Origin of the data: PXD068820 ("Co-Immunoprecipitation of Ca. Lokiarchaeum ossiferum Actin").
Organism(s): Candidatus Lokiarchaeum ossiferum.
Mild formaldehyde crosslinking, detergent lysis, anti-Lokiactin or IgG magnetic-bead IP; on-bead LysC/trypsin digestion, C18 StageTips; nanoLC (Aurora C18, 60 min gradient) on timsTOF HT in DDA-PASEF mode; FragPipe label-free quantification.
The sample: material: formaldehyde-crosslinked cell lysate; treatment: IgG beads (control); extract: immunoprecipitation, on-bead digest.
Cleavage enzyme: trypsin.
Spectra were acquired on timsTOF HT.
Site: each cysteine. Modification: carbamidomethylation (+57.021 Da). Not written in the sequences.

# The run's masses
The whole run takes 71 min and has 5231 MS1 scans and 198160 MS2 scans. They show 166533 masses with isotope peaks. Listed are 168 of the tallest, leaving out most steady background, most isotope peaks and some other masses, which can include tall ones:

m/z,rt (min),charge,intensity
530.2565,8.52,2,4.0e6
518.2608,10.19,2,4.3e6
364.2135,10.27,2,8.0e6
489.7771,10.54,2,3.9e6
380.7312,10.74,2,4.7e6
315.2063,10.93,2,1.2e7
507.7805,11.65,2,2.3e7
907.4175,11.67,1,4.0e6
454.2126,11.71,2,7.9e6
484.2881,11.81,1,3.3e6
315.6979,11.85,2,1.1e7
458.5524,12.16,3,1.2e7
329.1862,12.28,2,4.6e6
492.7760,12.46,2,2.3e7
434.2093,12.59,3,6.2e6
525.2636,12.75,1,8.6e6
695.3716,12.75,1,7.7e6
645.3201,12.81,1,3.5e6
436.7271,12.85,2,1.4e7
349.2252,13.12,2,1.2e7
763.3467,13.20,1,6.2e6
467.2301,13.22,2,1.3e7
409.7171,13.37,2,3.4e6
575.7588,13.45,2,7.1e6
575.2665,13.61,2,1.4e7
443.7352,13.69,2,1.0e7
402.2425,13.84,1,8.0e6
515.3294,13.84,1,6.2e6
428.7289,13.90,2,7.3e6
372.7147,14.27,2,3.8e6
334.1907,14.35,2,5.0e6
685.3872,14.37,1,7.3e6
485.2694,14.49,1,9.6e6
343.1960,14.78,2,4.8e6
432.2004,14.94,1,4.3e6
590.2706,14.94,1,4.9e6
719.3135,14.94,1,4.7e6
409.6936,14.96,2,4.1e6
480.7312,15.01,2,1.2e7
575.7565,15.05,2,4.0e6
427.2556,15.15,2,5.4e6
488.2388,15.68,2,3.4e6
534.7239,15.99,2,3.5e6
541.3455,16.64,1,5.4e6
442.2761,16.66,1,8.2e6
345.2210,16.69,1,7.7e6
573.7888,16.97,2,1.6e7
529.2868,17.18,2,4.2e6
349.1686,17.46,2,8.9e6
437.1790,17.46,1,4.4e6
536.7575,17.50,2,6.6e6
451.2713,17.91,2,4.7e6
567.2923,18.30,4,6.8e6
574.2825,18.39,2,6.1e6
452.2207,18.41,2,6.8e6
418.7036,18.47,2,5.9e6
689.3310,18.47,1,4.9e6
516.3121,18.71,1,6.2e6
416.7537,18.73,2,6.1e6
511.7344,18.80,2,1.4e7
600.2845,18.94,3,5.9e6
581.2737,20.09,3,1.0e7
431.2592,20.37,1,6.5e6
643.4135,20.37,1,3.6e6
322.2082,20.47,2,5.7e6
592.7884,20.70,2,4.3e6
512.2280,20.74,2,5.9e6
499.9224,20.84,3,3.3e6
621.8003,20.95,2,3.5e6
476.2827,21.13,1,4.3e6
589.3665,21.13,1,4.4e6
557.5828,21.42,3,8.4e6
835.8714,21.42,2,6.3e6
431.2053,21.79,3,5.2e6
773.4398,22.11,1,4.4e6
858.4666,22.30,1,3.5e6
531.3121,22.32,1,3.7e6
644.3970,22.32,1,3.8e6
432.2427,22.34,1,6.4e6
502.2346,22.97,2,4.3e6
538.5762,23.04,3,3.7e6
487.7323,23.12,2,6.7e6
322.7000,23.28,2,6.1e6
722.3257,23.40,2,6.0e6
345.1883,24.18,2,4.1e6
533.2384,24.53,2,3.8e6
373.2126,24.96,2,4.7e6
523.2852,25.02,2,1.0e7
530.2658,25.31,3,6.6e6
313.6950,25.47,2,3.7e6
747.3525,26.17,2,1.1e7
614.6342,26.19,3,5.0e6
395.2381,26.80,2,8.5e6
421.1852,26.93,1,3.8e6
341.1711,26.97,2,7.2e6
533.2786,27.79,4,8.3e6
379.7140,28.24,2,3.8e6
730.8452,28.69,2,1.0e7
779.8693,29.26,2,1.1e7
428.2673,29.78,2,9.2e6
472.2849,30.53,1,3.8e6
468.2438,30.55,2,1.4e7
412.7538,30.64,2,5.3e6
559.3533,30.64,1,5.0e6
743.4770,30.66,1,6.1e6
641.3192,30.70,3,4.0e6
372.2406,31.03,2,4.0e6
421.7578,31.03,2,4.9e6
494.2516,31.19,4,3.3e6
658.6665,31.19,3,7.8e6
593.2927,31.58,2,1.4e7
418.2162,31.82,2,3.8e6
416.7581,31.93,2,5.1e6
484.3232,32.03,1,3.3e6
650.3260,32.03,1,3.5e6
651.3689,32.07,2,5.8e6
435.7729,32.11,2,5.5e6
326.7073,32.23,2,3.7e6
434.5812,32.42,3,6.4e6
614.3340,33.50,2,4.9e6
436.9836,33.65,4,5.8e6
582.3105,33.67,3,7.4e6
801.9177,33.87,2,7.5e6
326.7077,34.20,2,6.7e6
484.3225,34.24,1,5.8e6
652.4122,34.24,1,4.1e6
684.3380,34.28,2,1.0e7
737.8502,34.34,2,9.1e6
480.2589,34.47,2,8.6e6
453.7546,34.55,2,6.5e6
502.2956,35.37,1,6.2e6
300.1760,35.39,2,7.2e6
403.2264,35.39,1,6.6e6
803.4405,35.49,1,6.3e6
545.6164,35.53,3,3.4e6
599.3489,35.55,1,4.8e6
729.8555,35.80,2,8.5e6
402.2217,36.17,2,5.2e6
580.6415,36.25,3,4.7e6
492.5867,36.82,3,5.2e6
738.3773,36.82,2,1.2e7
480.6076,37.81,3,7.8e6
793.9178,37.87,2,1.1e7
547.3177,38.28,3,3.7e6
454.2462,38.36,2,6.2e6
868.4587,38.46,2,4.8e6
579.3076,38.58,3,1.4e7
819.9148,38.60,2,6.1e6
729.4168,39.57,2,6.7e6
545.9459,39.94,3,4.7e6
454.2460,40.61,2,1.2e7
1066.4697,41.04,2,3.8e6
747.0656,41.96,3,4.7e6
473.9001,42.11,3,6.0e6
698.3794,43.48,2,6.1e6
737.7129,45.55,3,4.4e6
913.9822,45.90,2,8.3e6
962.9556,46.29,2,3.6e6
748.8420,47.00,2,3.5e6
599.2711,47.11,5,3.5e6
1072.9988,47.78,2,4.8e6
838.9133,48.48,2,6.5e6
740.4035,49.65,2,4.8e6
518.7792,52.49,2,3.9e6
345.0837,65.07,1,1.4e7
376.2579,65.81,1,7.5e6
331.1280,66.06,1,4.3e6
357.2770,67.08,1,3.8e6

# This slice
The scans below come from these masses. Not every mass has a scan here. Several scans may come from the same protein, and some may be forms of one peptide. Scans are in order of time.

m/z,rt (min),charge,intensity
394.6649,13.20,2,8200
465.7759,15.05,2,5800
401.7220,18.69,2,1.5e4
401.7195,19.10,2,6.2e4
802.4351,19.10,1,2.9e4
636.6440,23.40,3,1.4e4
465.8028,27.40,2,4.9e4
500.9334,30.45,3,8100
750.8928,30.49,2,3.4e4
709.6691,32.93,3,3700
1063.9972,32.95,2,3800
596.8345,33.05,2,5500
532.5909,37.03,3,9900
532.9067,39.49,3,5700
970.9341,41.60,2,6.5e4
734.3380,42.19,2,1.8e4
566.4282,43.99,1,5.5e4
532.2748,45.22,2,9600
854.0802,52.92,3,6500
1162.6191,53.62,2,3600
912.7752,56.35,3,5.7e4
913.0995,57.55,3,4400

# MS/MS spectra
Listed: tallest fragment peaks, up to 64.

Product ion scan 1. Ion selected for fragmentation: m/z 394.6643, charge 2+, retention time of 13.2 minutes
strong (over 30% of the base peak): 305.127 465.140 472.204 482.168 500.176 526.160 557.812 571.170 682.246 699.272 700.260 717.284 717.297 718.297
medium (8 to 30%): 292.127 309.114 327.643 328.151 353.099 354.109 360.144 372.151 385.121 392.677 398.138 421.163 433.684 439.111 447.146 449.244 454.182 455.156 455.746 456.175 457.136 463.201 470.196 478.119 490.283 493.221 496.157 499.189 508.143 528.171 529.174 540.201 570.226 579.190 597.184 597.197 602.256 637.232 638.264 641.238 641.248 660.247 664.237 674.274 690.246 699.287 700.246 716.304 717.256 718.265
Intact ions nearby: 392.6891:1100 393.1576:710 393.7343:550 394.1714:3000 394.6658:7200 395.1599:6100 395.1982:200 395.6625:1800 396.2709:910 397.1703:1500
Fragment ions: none made
Hits: unknown

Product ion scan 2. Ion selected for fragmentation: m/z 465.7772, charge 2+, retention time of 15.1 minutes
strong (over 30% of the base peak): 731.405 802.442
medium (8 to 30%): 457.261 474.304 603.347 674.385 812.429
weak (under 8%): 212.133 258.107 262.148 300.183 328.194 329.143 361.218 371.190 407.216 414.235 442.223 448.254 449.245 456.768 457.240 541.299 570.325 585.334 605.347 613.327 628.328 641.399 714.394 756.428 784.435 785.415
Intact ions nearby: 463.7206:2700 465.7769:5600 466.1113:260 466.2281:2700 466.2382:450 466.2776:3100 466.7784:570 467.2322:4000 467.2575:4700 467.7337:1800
Fragment ions: 262.148 y2 +SR; 361.218 y3 +V; 474.304 y4 +I; 603.347 y5 +E; 674.385 y6 +A; 731.405 y7 +G; 802.442 y8 +A; 328.194 b4; 457.240 b5 +E; 570.325 b6 +I; 756.428 b8 +VS; 585.334 y5-H2O; 784.435 y8-H2O; 785.415 y8-NH3; 456.768 prec-H2O++; 457.261 prec-NH3++; 258.107 int GAE; 371.190 int GAEI
Hits: {"KAGAEIVSR": "99%"}

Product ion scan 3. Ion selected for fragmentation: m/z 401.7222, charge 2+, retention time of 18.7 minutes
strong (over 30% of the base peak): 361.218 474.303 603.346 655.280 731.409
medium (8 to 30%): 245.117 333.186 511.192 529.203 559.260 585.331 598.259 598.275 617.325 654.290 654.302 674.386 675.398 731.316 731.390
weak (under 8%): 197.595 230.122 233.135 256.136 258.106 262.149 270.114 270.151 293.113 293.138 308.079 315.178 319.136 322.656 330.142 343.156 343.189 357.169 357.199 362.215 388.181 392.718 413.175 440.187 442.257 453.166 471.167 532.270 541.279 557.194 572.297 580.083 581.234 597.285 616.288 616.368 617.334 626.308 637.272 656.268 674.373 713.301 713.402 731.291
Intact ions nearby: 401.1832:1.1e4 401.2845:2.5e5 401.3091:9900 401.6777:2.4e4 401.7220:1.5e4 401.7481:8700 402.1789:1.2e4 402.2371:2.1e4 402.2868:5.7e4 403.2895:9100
Compared with scan 2, the neutral mass is about 128.11 Da lighter. Recurring here: that scan's y2, y3, y4, y5, y6 and y7.
Fragment ions: 262.149 y2 +SR; 361.218 y3 +V; 474.303 y4 +I; 603.346 y5 +E; 674.386 y6 +A; 731.409 y7 +G; 585.331 y5-H2O; 713.402 y7-H2O; 357.199 y7-H2O++; 392.718 prec-H2O++; 258.106 int GAE
Hits: {"AGAEIVSR": "99%"}

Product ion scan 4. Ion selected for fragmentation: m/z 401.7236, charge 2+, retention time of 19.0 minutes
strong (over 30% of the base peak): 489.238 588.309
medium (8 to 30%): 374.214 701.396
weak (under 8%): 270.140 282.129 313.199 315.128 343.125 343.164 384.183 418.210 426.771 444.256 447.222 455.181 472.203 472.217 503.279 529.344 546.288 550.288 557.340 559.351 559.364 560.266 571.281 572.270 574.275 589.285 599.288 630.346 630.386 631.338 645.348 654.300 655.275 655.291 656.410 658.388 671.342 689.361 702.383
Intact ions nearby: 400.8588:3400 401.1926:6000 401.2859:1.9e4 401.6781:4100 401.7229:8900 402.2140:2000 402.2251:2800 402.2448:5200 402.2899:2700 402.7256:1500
Fragment ions: 374.214 y3 +QAR; 489.238 y4 +D; 588.309 y5 +V; 701.396 y6 +L; 472.217 y4-NH3; 571.281 y5-NH3; 315.128 int DQA
Hits: {"TLVDQAR": "85%"}

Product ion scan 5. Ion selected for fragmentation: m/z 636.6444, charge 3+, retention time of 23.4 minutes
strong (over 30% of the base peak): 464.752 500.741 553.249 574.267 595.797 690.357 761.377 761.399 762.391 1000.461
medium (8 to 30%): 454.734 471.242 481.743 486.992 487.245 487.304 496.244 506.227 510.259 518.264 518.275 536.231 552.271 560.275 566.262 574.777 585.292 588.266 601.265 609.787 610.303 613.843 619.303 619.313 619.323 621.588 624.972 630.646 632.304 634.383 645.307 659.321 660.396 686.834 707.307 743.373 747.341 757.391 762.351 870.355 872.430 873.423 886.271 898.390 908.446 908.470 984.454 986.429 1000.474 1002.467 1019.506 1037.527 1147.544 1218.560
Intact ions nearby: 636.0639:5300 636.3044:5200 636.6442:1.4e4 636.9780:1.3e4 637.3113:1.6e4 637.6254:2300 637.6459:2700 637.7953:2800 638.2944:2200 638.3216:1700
Fragment ions: 518.264 y4; 619.313 y5 +T; 690.357 y6 +A; 761.399 y7 +A; 908.470 y8 +F; 454.734 y8++; 757.391 b6; 1000.474 b8 +DQ; 500.741 b8++; 1147.544 b9 +F; 574.267 b9++; 1218.560 b10 +A; 609.787 b10++; 645.307 b11++ +A; 743.373 y7-H2O; 1019.506 y9-NH3; 510.259 y9-NH3++; 686.834 b12-H2O++; 630.646 prec-H2O+++
Hits: {"LTREEQDQFAATSQQR": "90%"}

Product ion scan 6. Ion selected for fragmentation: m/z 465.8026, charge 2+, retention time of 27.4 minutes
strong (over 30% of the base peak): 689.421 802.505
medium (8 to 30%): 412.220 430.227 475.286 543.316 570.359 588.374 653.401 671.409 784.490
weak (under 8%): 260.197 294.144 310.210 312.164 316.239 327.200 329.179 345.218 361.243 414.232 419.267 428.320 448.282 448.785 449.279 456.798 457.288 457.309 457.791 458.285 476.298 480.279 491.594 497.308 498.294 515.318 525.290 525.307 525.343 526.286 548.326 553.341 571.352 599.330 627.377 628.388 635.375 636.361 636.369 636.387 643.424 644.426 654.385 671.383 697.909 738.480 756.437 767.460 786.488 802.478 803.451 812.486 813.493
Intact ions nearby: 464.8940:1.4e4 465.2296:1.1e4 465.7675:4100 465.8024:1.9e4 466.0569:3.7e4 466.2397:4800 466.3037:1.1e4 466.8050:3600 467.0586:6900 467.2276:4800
Fragment ions: 260.197 y2 +LK; 361.243 y3 +T; 475.286 y4 +N; 588.374 y5 +I; 689.421 y6 +T; 345.218 y6++; 802.505 y7 +L; 570.359 b5; 671.409 b6 +T; 784.490 b7 +L; 571.352 y5-NH3; 553.341 b5-NH3; 653.401 b6-H2O; 654.385 b6-NH3; 327.200 b6-H2O++; 767.460 b7-NH3; 456.798 prec-H2O++; 457.288 prec-NH3++; 430.227 int TINT
Hits: {"KLTINTLK": "99%"}

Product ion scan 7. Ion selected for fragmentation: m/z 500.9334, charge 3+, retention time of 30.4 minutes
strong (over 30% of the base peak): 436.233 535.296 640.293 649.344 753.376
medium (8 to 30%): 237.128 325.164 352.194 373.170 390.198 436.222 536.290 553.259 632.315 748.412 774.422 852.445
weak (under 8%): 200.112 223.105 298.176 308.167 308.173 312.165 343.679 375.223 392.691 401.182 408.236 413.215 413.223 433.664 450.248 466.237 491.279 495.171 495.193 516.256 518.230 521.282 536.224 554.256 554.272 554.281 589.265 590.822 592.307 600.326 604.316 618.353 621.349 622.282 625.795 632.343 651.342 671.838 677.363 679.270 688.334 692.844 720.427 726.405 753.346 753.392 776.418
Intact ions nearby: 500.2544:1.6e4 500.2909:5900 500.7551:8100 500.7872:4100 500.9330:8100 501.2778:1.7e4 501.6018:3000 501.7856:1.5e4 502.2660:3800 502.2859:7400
Fragment ions: 390.198 y3 +NEK; 553.259 y4 +Y; 640.293 y5 +S; 753.376 y6 +L; 852.445 y7 +V; 308.173 b3 +VHA; 436.233 b4 +Q; 535.296 b5 +V; 649.344 b6 +N; 748.412 b7 +V; 373.170 y3-NH3; 536.224 y4-NH3; 622.282 y5-H2O; 692.844 y12-NH3++; 632.315 b6-NH3; 604.316 b11-H2O++; 408.236 a4; 621.349 a6; 413.215 int AQVN
Hits: {"VHAQVNVLSYNEK": "99%"}

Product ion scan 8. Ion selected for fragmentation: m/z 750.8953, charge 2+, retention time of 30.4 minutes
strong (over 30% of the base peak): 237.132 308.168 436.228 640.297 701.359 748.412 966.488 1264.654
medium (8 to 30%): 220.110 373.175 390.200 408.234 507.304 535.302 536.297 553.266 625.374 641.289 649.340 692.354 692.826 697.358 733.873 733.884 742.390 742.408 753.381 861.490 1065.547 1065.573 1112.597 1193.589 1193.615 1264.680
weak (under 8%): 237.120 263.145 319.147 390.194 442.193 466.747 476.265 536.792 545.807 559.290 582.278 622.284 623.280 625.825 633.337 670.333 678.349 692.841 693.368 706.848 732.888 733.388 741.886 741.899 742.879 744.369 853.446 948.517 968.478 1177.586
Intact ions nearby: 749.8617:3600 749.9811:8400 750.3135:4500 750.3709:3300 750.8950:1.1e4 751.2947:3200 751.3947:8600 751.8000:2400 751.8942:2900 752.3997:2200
The same neutral mass as scan 7, at another charge and at about the same time. Recurring here: that scan's b4, b5, b6, b7, y3, y4, y5 and y6.
Fragment ions: 390.200 y3 +NEK; 553.266 y4 +Y; 640.297 y5 +S; 753.381 y6 +L; 966.488 y8 +NV; 1065.547 y9 +V; 1193.615 y10 +Q; 1264.654 y11 +A; 701.359 y12++ +H; 237.132 b2 +VH; 308.168 b3 +A; 436.228 b4 +Q; 535.302 b5 +V; 649.340 b6 +N; 748.412 b7 +V; 861.490 b8 +L; 948.517 b9 +S; 373.175 y3-NH3; 622.284 y5-H2O; 692.354 y12-H2O++; 692.841 y12-NH3++; 408.234 a4; 507.304 a5; 741.886 prec-H2O++; 742.390 prec-NH3++
Hits: {"VHAQVNVLSYNEK": "99%"}

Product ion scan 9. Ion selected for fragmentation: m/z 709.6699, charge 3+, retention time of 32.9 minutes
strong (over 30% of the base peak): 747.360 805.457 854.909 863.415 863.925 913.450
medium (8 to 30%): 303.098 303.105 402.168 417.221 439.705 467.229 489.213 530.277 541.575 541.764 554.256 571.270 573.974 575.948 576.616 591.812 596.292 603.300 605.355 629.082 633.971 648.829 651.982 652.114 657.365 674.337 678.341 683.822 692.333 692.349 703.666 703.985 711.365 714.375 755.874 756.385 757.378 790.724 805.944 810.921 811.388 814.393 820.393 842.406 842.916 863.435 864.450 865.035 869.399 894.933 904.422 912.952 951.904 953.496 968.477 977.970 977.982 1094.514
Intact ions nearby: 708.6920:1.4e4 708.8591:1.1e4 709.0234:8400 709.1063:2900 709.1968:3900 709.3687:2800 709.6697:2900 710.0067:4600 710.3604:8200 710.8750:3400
Fragment ions: 417.221 y3 +QNR; 953.496 y8; 541.764 y9++ +E; 755.874 y13++; 863.415 y15++ +SQ; 575.948 y15+++; 912.952 y16++ +V; 651.982 y17+++ +E; 303.098 b2 +(+42.01)-ME; 402.168 b3 +V; 747.360 y13-NH3++; 811.388 y14-NH3++; 854.909 y15-NH3++; 904.422 y16-NH3++; 968.477 y17-H2O++; 703.666 prec-H2O+++; 703.985 prec-NH3+++
Hits: {"(+42.01)-MEVSQQSNVEHTNALQNR": "90%"}

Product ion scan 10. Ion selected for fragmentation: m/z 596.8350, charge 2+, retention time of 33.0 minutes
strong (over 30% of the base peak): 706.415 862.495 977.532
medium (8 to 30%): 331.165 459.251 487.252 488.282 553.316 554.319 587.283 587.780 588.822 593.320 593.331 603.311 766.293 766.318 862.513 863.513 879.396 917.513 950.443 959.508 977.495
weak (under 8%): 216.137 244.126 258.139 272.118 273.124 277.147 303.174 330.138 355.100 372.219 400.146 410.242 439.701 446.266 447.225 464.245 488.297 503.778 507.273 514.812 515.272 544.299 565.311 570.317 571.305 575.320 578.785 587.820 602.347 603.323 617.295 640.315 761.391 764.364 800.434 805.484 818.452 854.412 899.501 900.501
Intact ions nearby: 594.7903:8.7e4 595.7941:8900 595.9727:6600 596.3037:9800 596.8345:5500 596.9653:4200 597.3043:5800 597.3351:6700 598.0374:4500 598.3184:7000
Fragment ions: 446.266 y4; 593.331 y5 +F; 706.415 y6 +I; 805.484 y7 +V; 862.495 y8 +G; 977.532 y9 +D; 553.316 y10++ +K; 216.137 b2 +SK; 331.165 b3 +D; 487.252 b5 +GV; 244.126 b5++; 818.452 b8 +IFA; 917.513 b9 +V; 459.251 b9++; 575.320 y5-H2O; 959.508 y9-H2O; 800.434 b8-H2O; 899.501 b9-H2O; 515.272 b10-NH3++; 587.820 prec-H2O++; 447.225 int FAVE
Hits: {"SKDGVIFAVEK": "99%"}

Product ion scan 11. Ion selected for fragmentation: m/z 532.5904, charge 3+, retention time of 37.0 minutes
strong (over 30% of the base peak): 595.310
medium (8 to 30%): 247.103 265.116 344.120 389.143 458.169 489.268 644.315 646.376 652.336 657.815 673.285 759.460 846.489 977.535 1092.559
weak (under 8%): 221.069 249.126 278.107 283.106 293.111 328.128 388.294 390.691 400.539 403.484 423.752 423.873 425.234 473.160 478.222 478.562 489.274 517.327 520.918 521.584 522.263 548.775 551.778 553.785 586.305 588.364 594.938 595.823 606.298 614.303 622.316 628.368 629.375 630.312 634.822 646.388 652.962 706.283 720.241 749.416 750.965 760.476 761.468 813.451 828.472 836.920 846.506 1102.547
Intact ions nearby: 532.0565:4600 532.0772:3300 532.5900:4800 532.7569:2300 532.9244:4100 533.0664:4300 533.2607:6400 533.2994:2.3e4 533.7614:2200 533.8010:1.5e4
Fragment ions: 388.294 y3 +LKK; 517.327 y4 +E; 646.376 y5 +E; 759.460 y6 +L; 846.489 y7 +S; 423.752 y7++; 977.535 y8 +M; 489.268 y8++; 1092.559 y9 +D; 595.310 y10++ +P; 652.336 y11++ +N; 293.111 b2 +EY; 628.368 y5-H2O; 828.472 y7-H2O; 586.305 y10-H2O++; 389.143 b3-H2O; 265.116 a2; 458.169 int NPDM; 673.285 int PDMSLE
Hits: {"EYNPDMSLEELKK": "99%"}

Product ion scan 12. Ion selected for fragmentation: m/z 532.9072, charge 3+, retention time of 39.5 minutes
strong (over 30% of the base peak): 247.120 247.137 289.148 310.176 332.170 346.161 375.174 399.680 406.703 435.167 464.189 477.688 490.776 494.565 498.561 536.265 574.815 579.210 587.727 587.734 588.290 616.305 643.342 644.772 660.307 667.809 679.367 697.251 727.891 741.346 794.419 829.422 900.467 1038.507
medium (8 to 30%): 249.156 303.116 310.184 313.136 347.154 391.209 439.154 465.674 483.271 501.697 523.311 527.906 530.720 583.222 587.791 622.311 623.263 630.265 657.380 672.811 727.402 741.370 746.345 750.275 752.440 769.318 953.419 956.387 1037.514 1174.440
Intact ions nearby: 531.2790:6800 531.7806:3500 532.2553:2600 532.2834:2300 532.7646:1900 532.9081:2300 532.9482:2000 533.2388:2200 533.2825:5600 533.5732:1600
Fragment ions: 310.176 y2 +YK; 643.342 y5 +YGL; 829.422 y6 +W; 900.467 y7 +A; 1037.514 y8 +H; 587.791 y9++ +H; 667.809 y10++ +C; 741.346 y11++ +F; 494.565 y11+++; 697.251 b5; 477.688 b7++ +AW; 1174.440 b9 +YG; 587.727 b9++; 406.703 y6-NH3++; 750.275 b6-H2O; 346.161 int HHA
Hits: {"DFCHHAWYGLYK": "99%"}

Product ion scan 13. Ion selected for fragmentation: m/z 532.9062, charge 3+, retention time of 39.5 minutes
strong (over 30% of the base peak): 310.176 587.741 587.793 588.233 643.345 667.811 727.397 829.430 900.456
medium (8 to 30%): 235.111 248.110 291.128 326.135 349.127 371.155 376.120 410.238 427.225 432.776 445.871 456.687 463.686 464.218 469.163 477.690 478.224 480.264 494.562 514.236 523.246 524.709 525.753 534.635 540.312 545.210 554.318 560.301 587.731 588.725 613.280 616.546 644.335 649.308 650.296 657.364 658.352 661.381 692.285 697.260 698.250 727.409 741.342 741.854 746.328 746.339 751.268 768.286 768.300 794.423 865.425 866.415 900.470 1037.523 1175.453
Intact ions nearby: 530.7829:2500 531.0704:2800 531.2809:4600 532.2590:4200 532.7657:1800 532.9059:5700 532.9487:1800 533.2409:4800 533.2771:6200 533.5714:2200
The same precursor as scan 12 and at about the same time. Shared peaks include that scan's y5, y6, y7, y8, y9++, y10++, y11++ and y11+++.
Fragment ions: 310.176 y2 +YK; 643.345 y5 +YGL; 829.430 y6 +W; 900.456 y7 +A; 1037.523 y8 +H; 587.793 y9++ +H; 667.811 y10++ +C; 741.342 y11++ +F; 494.562 y11+++; 697.260 b5; 349.127 b5++; 768.286 b6 +A; 477.690 b7++ +W; 587.731 b9++ +YG; 235.111 a2
Hits: {"DFCHHAWYGLYK": "99%"}

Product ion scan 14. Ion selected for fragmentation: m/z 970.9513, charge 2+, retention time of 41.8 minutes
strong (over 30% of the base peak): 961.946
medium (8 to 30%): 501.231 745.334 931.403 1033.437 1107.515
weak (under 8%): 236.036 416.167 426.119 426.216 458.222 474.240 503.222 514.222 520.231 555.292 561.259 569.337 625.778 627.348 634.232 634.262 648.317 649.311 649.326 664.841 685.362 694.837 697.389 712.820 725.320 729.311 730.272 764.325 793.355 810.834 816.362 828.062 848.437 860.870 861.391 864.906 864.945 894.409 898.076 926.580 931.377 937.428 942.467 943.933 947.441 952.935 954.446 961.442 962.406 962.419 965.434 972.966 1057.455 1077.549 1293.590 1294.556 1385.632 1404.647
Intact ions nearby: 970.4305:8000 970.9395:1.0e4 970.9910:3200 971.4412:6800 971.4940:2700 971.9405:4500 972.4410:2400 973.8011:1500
Fragment ions: none made
Hits: no peptide assigned

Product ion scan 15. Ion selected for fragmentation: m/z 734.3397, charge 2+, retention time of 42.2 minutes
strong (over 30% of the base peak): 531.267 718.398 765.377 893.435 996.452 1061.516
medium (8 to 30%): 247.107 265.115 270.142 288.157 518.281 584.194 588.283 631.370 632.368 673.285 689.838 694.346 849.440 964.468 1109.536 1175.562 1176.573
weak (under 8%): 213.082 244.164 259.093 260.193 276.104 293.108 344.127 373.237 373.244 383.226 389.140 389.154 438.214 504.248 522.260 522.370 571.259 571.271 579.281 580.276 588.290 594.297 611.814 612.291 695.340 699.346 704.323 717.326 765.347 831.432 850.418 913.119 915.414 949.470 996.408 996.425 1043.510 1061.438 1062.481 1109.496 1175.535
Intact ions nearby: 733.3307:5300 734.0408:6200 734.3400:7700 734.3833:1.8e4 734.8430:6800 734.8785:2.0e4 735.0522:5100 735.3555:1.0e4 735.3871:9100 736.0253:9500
Compared with scan 11, this peptide measures about 128.08 Da lighter. The peaks in common include scan 11's b2. Shifted by that mass: scan 11's y5 to 518.281 (y4 here), y6 to 631.370 (y5 here), y7 to 718.398 (y6 here), y8 to 849.440 (y7 here), y9 to 964.468 (y8 here).
Fragment ions: 260.193 y2 +LK; 518.281 y4 +EE; 631.370 y5 +L; 718.398 y6 +S; 849.440 y7 +M; 964.468 y8 +D; 1061.516 y9 +P; 531.267 y9++; 1175.562 y10 +N; 588.283 y10++; 293.108 b2 +EY; 831.432 y7-H2O; 1043.510 y9-H2O; 522.260 y9-H2O++; 579.281 y10-H2O++; 389.140 b3-H2O; 1061.438 b9-H2O; 265.115 a2; 259.093 int EE; 344.127 int PDM; 673.285 int PDMSLE; 1176.573 y10 13C
Hits: {"EYNPDMSLEELK": "99%"}

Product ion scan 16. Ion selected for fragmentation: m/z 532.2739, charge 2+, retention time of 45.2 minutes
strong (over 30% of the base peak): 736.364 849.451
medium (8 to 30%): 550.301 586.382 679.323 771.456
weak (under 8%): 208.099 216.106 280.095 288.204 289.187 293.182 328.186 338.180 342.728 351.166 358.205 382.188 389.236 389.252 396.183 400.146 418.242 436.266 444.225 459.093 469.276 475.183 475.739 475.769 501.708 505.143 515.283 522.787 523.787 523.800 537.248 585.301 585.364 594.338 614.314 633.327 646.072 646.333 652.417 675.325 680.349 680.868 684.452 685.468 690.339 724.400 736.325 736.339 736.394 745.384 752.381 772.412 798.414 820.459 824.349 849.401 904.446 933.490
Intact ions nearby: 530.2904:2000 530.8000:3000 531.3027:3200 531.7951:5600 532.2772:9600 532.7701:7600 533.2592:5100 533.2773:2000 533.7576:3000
Fragment ions: 288.204 y2 +IR; 550.301 y4 +DF; 736.364 y6 +GE; 849.451 y7 +I; 328.186 b3 +DVI; 418.242 y3-NH3
Hits: {"DVIGEDFIR": "95%"}

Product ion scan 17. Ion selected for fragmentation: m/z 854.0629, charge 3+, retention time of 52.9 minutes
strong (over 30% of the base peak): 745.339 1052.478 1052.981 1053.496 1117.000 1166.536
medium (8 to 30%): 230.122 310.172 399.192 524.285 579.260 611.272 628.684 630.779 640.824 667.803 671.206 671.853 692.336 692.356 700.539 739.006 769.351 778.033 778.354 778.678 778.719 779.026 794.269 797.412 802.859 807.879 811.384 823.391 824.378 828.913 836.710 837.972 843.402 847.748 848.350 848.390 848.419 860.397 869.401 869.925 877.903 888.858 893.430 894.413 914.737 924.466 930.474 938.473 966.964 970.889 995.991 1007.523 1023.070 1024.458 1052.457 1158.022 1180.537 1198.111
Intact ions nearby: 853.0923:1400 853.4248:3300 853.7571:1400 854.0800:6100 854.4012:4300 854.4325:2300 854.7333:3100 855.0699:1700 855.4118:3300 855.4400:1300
Fragment ions: 579.260 y5; 692.336 y6 +I; 823.391 y7 +M; 894.413 y8 +A; 1052.478 y18++; 1117.000 y19++ +E; 1166.536 y20++ +V; 869.401 b15++; 769.351 y13-NH3++; 1158.022 y20-NH3++; 310.172 b3-H2O; 611.272 b6-H2O; 630.779 b11-NH3++; 860.397 b15-H2O++; 848.390 prec-NH3+++; 1052.981 y18++ 13C
Hits: {"EVVEGDFETDRFEIAMISTEDK": "90%"}

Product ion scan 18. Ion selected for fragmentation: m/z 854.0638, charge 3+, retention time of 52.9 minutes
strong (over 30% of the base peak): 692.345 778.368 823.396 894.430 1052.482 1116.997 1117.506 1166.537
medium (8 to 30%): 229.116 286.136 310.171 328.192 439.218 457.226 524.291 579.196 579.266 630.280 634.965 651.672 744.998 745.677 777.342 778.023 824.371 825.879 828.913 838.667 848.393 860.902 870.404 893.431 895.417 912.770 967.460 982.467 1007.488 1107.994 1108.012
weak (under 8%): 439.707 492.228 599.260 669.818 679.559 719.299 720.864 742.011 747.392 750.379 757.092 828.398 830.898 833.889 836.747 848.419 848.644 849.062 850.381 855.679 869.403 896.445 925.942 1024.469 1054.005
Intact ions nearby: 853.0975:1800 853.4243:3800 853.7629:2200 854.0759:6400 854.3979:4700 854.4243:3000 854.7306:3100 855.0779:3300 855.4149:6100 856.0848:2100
The same precursor as scan 17 and at about the same time. The peaks in common include that scan's b15++, y5, y6, y7, y8, y18++, y19++ and y20++.
Fragment ions: 492.228 y4; 579.266 y5 +S; 692.345 y6 +I; 823.396 y7 +M; 894.430 y8 +A; 1007.488 y9 +I; 828.398 y14++; 1052.482 y18++; 1116.997 y19++ +E; 1166.537 y20++ +V; 778.023 y20+++; 229.116 b2 +EV; 328.192 b3 +V; 457.226 b4 +E; 777.342 b13++; 833.889 b14++ +I; 869.403 b15++ +A; 1107.994 y19-H2O++; 310.171 b3-H2O; 439.218 b4-H2O; 630.280 b11-H2O++; 860.902 b15-NH3++; 982.467 b17-H2O++; 848.393 prec-NH3+++; 1117.506 y19++ 13C
Hits: {"EVVEGDFETDRFEIAMISTEDK": "90%"}

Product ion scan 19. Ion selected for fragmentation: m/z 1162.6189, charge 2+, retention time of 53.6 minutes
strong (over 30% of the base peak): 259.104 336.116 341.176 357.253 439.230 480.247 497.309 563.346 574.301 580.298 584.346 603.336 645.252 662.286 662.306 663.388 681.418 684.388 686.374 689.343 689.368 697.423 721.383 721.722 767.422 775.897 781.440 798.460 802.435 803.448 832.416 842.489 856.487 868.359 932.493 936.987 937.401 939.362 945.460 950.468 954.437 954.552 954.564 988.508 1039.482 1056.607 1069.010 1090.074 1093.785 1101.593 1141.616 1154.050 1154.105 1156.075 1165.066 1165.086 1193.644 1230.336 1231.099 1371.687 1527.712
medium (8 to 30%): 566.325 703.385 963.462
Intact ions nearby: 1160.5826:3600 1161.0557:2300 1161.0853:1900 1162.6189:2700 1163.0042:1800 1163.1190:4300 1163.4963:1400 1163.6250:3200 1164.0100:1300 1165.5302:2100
Fragment ions: 497.309 b5; 584.346 b6 +S; 697.423 b7 +I; 798.460 b8 +T; 954.564 b10 +GV; 566.325 b6-H2O; 781.440 b8-NH3; 1154.105 prec-NH3++
Hits: {"IVNVASITGVTGNFGQSNYAIAK": "60%"}

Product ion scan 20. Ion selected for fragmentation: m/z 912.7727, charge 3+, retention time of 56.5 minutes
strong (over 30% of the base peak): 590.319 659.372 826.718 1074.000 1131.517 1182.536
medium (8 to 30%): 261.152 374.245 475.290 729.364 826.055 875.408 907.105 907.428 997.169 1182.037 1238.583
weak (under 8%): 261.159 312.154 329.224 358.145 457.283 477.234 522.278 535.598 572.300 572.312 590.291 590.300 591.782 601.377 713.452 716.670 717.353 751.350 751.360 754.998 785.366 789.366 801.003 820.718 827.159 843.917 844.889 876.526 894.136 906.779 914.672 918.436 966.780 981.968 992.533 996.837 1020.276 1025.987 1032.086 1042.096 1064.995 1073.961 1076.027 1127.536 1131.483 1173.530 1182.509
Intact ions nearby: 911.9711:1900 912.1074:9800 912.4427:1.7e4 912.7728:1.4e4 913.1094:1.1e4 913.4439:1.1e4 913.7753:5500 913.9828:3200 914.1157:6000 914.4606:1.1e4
Fragment ions: 729.364 y8; 751.350 y15++; 981.968 y19++; 1074.000 y21++ +PS; 1131.517 y22++ +D; 1182.037 y23++ +T; 1238.583 y24++ +L; 826.055 y24+++; 261.159 b2 +LF; 374.245 b3 +L; 475.290 b4 +T; 590.319 b5 +D; 1127.536 y12-NH3; 1064.995 y21-H2O++; 1173.530 y23-NH3++; 457.283 b4-H2O; 572.312 b5-H2O; 906.779 prec-H2O+++; 907.105 prec-NH3+++; 477.234 int FLTD; 1182.536 y23++ 13C
Hits: {"LFLTDPSGAFWGYHACAIGNGSPAAR": "90%"}

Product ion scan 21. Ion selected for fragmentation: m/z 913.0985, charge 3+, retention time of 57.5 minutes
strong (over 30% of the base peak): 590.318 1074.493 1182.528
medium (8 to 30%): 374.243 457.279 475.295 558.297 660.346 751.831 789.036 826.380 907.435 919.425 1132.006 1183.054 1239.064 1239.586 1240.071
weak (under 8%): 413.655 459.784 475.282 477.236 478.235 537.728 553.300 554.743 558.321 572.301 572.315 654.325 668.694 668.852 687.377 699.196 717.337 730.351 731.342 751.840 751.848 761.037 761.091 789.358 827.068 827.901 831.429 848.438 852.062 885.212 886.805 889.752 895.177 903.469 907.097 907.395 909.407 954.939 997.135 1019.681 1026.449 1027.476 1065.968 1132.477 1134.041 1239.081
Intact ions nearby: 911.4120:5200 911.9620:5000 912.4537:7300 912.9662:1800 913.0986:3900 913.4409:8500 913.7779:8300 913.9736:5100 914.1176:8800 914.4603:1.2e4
Compared with scan 20, the neutral mass is about 0.98 Da heavier. Shared peaks include scan 20's b3, b4 and b5. Shifted by that mass, divided by the ion's charge: scan 20's y8 to 730.351, y15++ to 751.840, y22++ to 1132.006, y23++ to 1182.528, y24++ to 1239.064.
Fragment ions: 558.297 y6; 730.351 y8 +GN(+0.98); 1074.493 y11 +CAI; 751.840 y15++; 1132.006 y22++; 1182.528 y23++ +T; 1239.064 y24++ +L; 826.380 y24+++; 374.243 b3 +LFL; 475.295 b4 +T; 590.318 b5 +D; 687.377 b6 +P; 831.429 b8 +SG; 909.407 y17-H2O++; 1065.968 y21-NH3++; 457.279 b4-H2O; 572.301 b5-H2O; 907.097 prec-H2O+++; 907.435 prec-NH3+++; 477.236 int FLTD
Hits: {"LFLTDPSGAFWGYHACAIGN(+0.98)GSPAAR": "85%"}

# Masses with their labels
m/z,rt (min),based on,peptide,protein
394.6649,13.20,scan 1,unassigned,-
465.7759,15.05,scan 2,KAGAEIVSR,DNA-binding protein HMt-2 (A0ABY6I2C3)
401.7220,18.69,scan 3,AGAEIVSR,DNA-binding protein HMt-2 (A0ABY6I2C3)
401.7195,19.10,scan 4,TLVDQAR,Proteasome subunit alpha (A0ABY6HRY4)
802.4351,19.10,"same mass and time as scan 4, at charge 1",TLVDQAR,Proteasome subunit alpha (A0ABY6HRY4)
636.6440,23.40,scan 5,LTREEQDQFAATSQQR,3-ketoacyl-CoA thiolase (A0ABY6HTA3)
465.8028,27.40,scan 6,KLTINTLK,Proteasome subunit alpha (A0ABY6HRY4)
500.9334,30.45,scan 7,VHAQVNVLSYNEK,Proteasome subunit alpha (A0ABY6HRY4)
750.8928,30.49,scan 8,VHAQVNVLSYNEK,Proteasome subunit alpha (A0ABY6HRY4)
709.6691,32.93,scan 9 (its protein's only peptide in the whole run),(+42.01)-MEVSQQSNVEHTNALQNR,ECF transporter S component (A0ABY6I0J3) (rests on one peptide)
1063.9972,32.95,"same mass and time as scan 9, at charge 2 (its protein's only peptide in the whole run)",(+42.01)-MEVSQQSNVEHTNALQNR,ECF transporter S component (A0ABY6I0J3) (rests on one peptide)
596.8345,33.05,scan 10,SKDGVIFAVEK,Proteasome subunit alpha (A0ABY6HRY4)
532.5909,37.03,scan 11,EYNPDMSLEELKK,Proteasome subunit alpha (A0ABY6HRY4)
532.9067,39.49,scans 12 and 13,DFCHHAWYGLYK,TIGR04076 family protein (A0ABY6HWN8)
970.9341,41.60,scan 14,unassigned,-
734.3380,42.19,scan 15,EYNPDMSLEELK,Proteasome subunit alpha (A0ABY6HRY4)
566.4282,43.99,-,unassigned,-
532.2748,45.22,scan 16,DVIGEDFIR,TIGR04076 family protein (A0ABY6HWN8)
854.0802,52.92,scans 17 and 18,EVVEGDFETDRFEIAMISTEDK,Proteasome subunit alpha (A0ABY6HRY4)
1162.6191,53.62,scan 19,IVNVASITGVTGNFGQSNYAIAK (uncertain),"L-rhamnose 1-dehydrogenase (NADP(+)) (A0ABY6HQ62), if the peptide is right"
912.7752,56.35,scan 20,LFLTDPSGAFWGYHACAIGNGSPAAR,Proteasome subunit alpha (A0ABY6HRY4)
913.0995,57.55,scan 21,LFLTDPSGAFWGYHACAIGN(+0.98)GSPAAR,Proteasome subunit alpha (A0ABY6HRY4)

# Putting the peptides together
- Scans 2 and 3: 2 peptides of DNA-binding protein HMt-2 (NEF87_005109, A0ABY6I2C3). These scans cover residues 19-27 of its 72 residues.
- Scans 4, 6, 7, 8, 10, 11, 15, 17, 18, 20 and 21: 8 peptides of Proteasome subunit alpha (NEF87_002554, A0ABY6HRY4). These scans cover residues 37-47, 81-100, 143-168 and 174-215 of its 234 residues.
- Scans 12, 13 and 16: 2 peptides of TIGR04076 family protein (NEF87_003159, A0ABY6HWN8). These scans cover residues 16-24 and 52-63 of its 103 residues.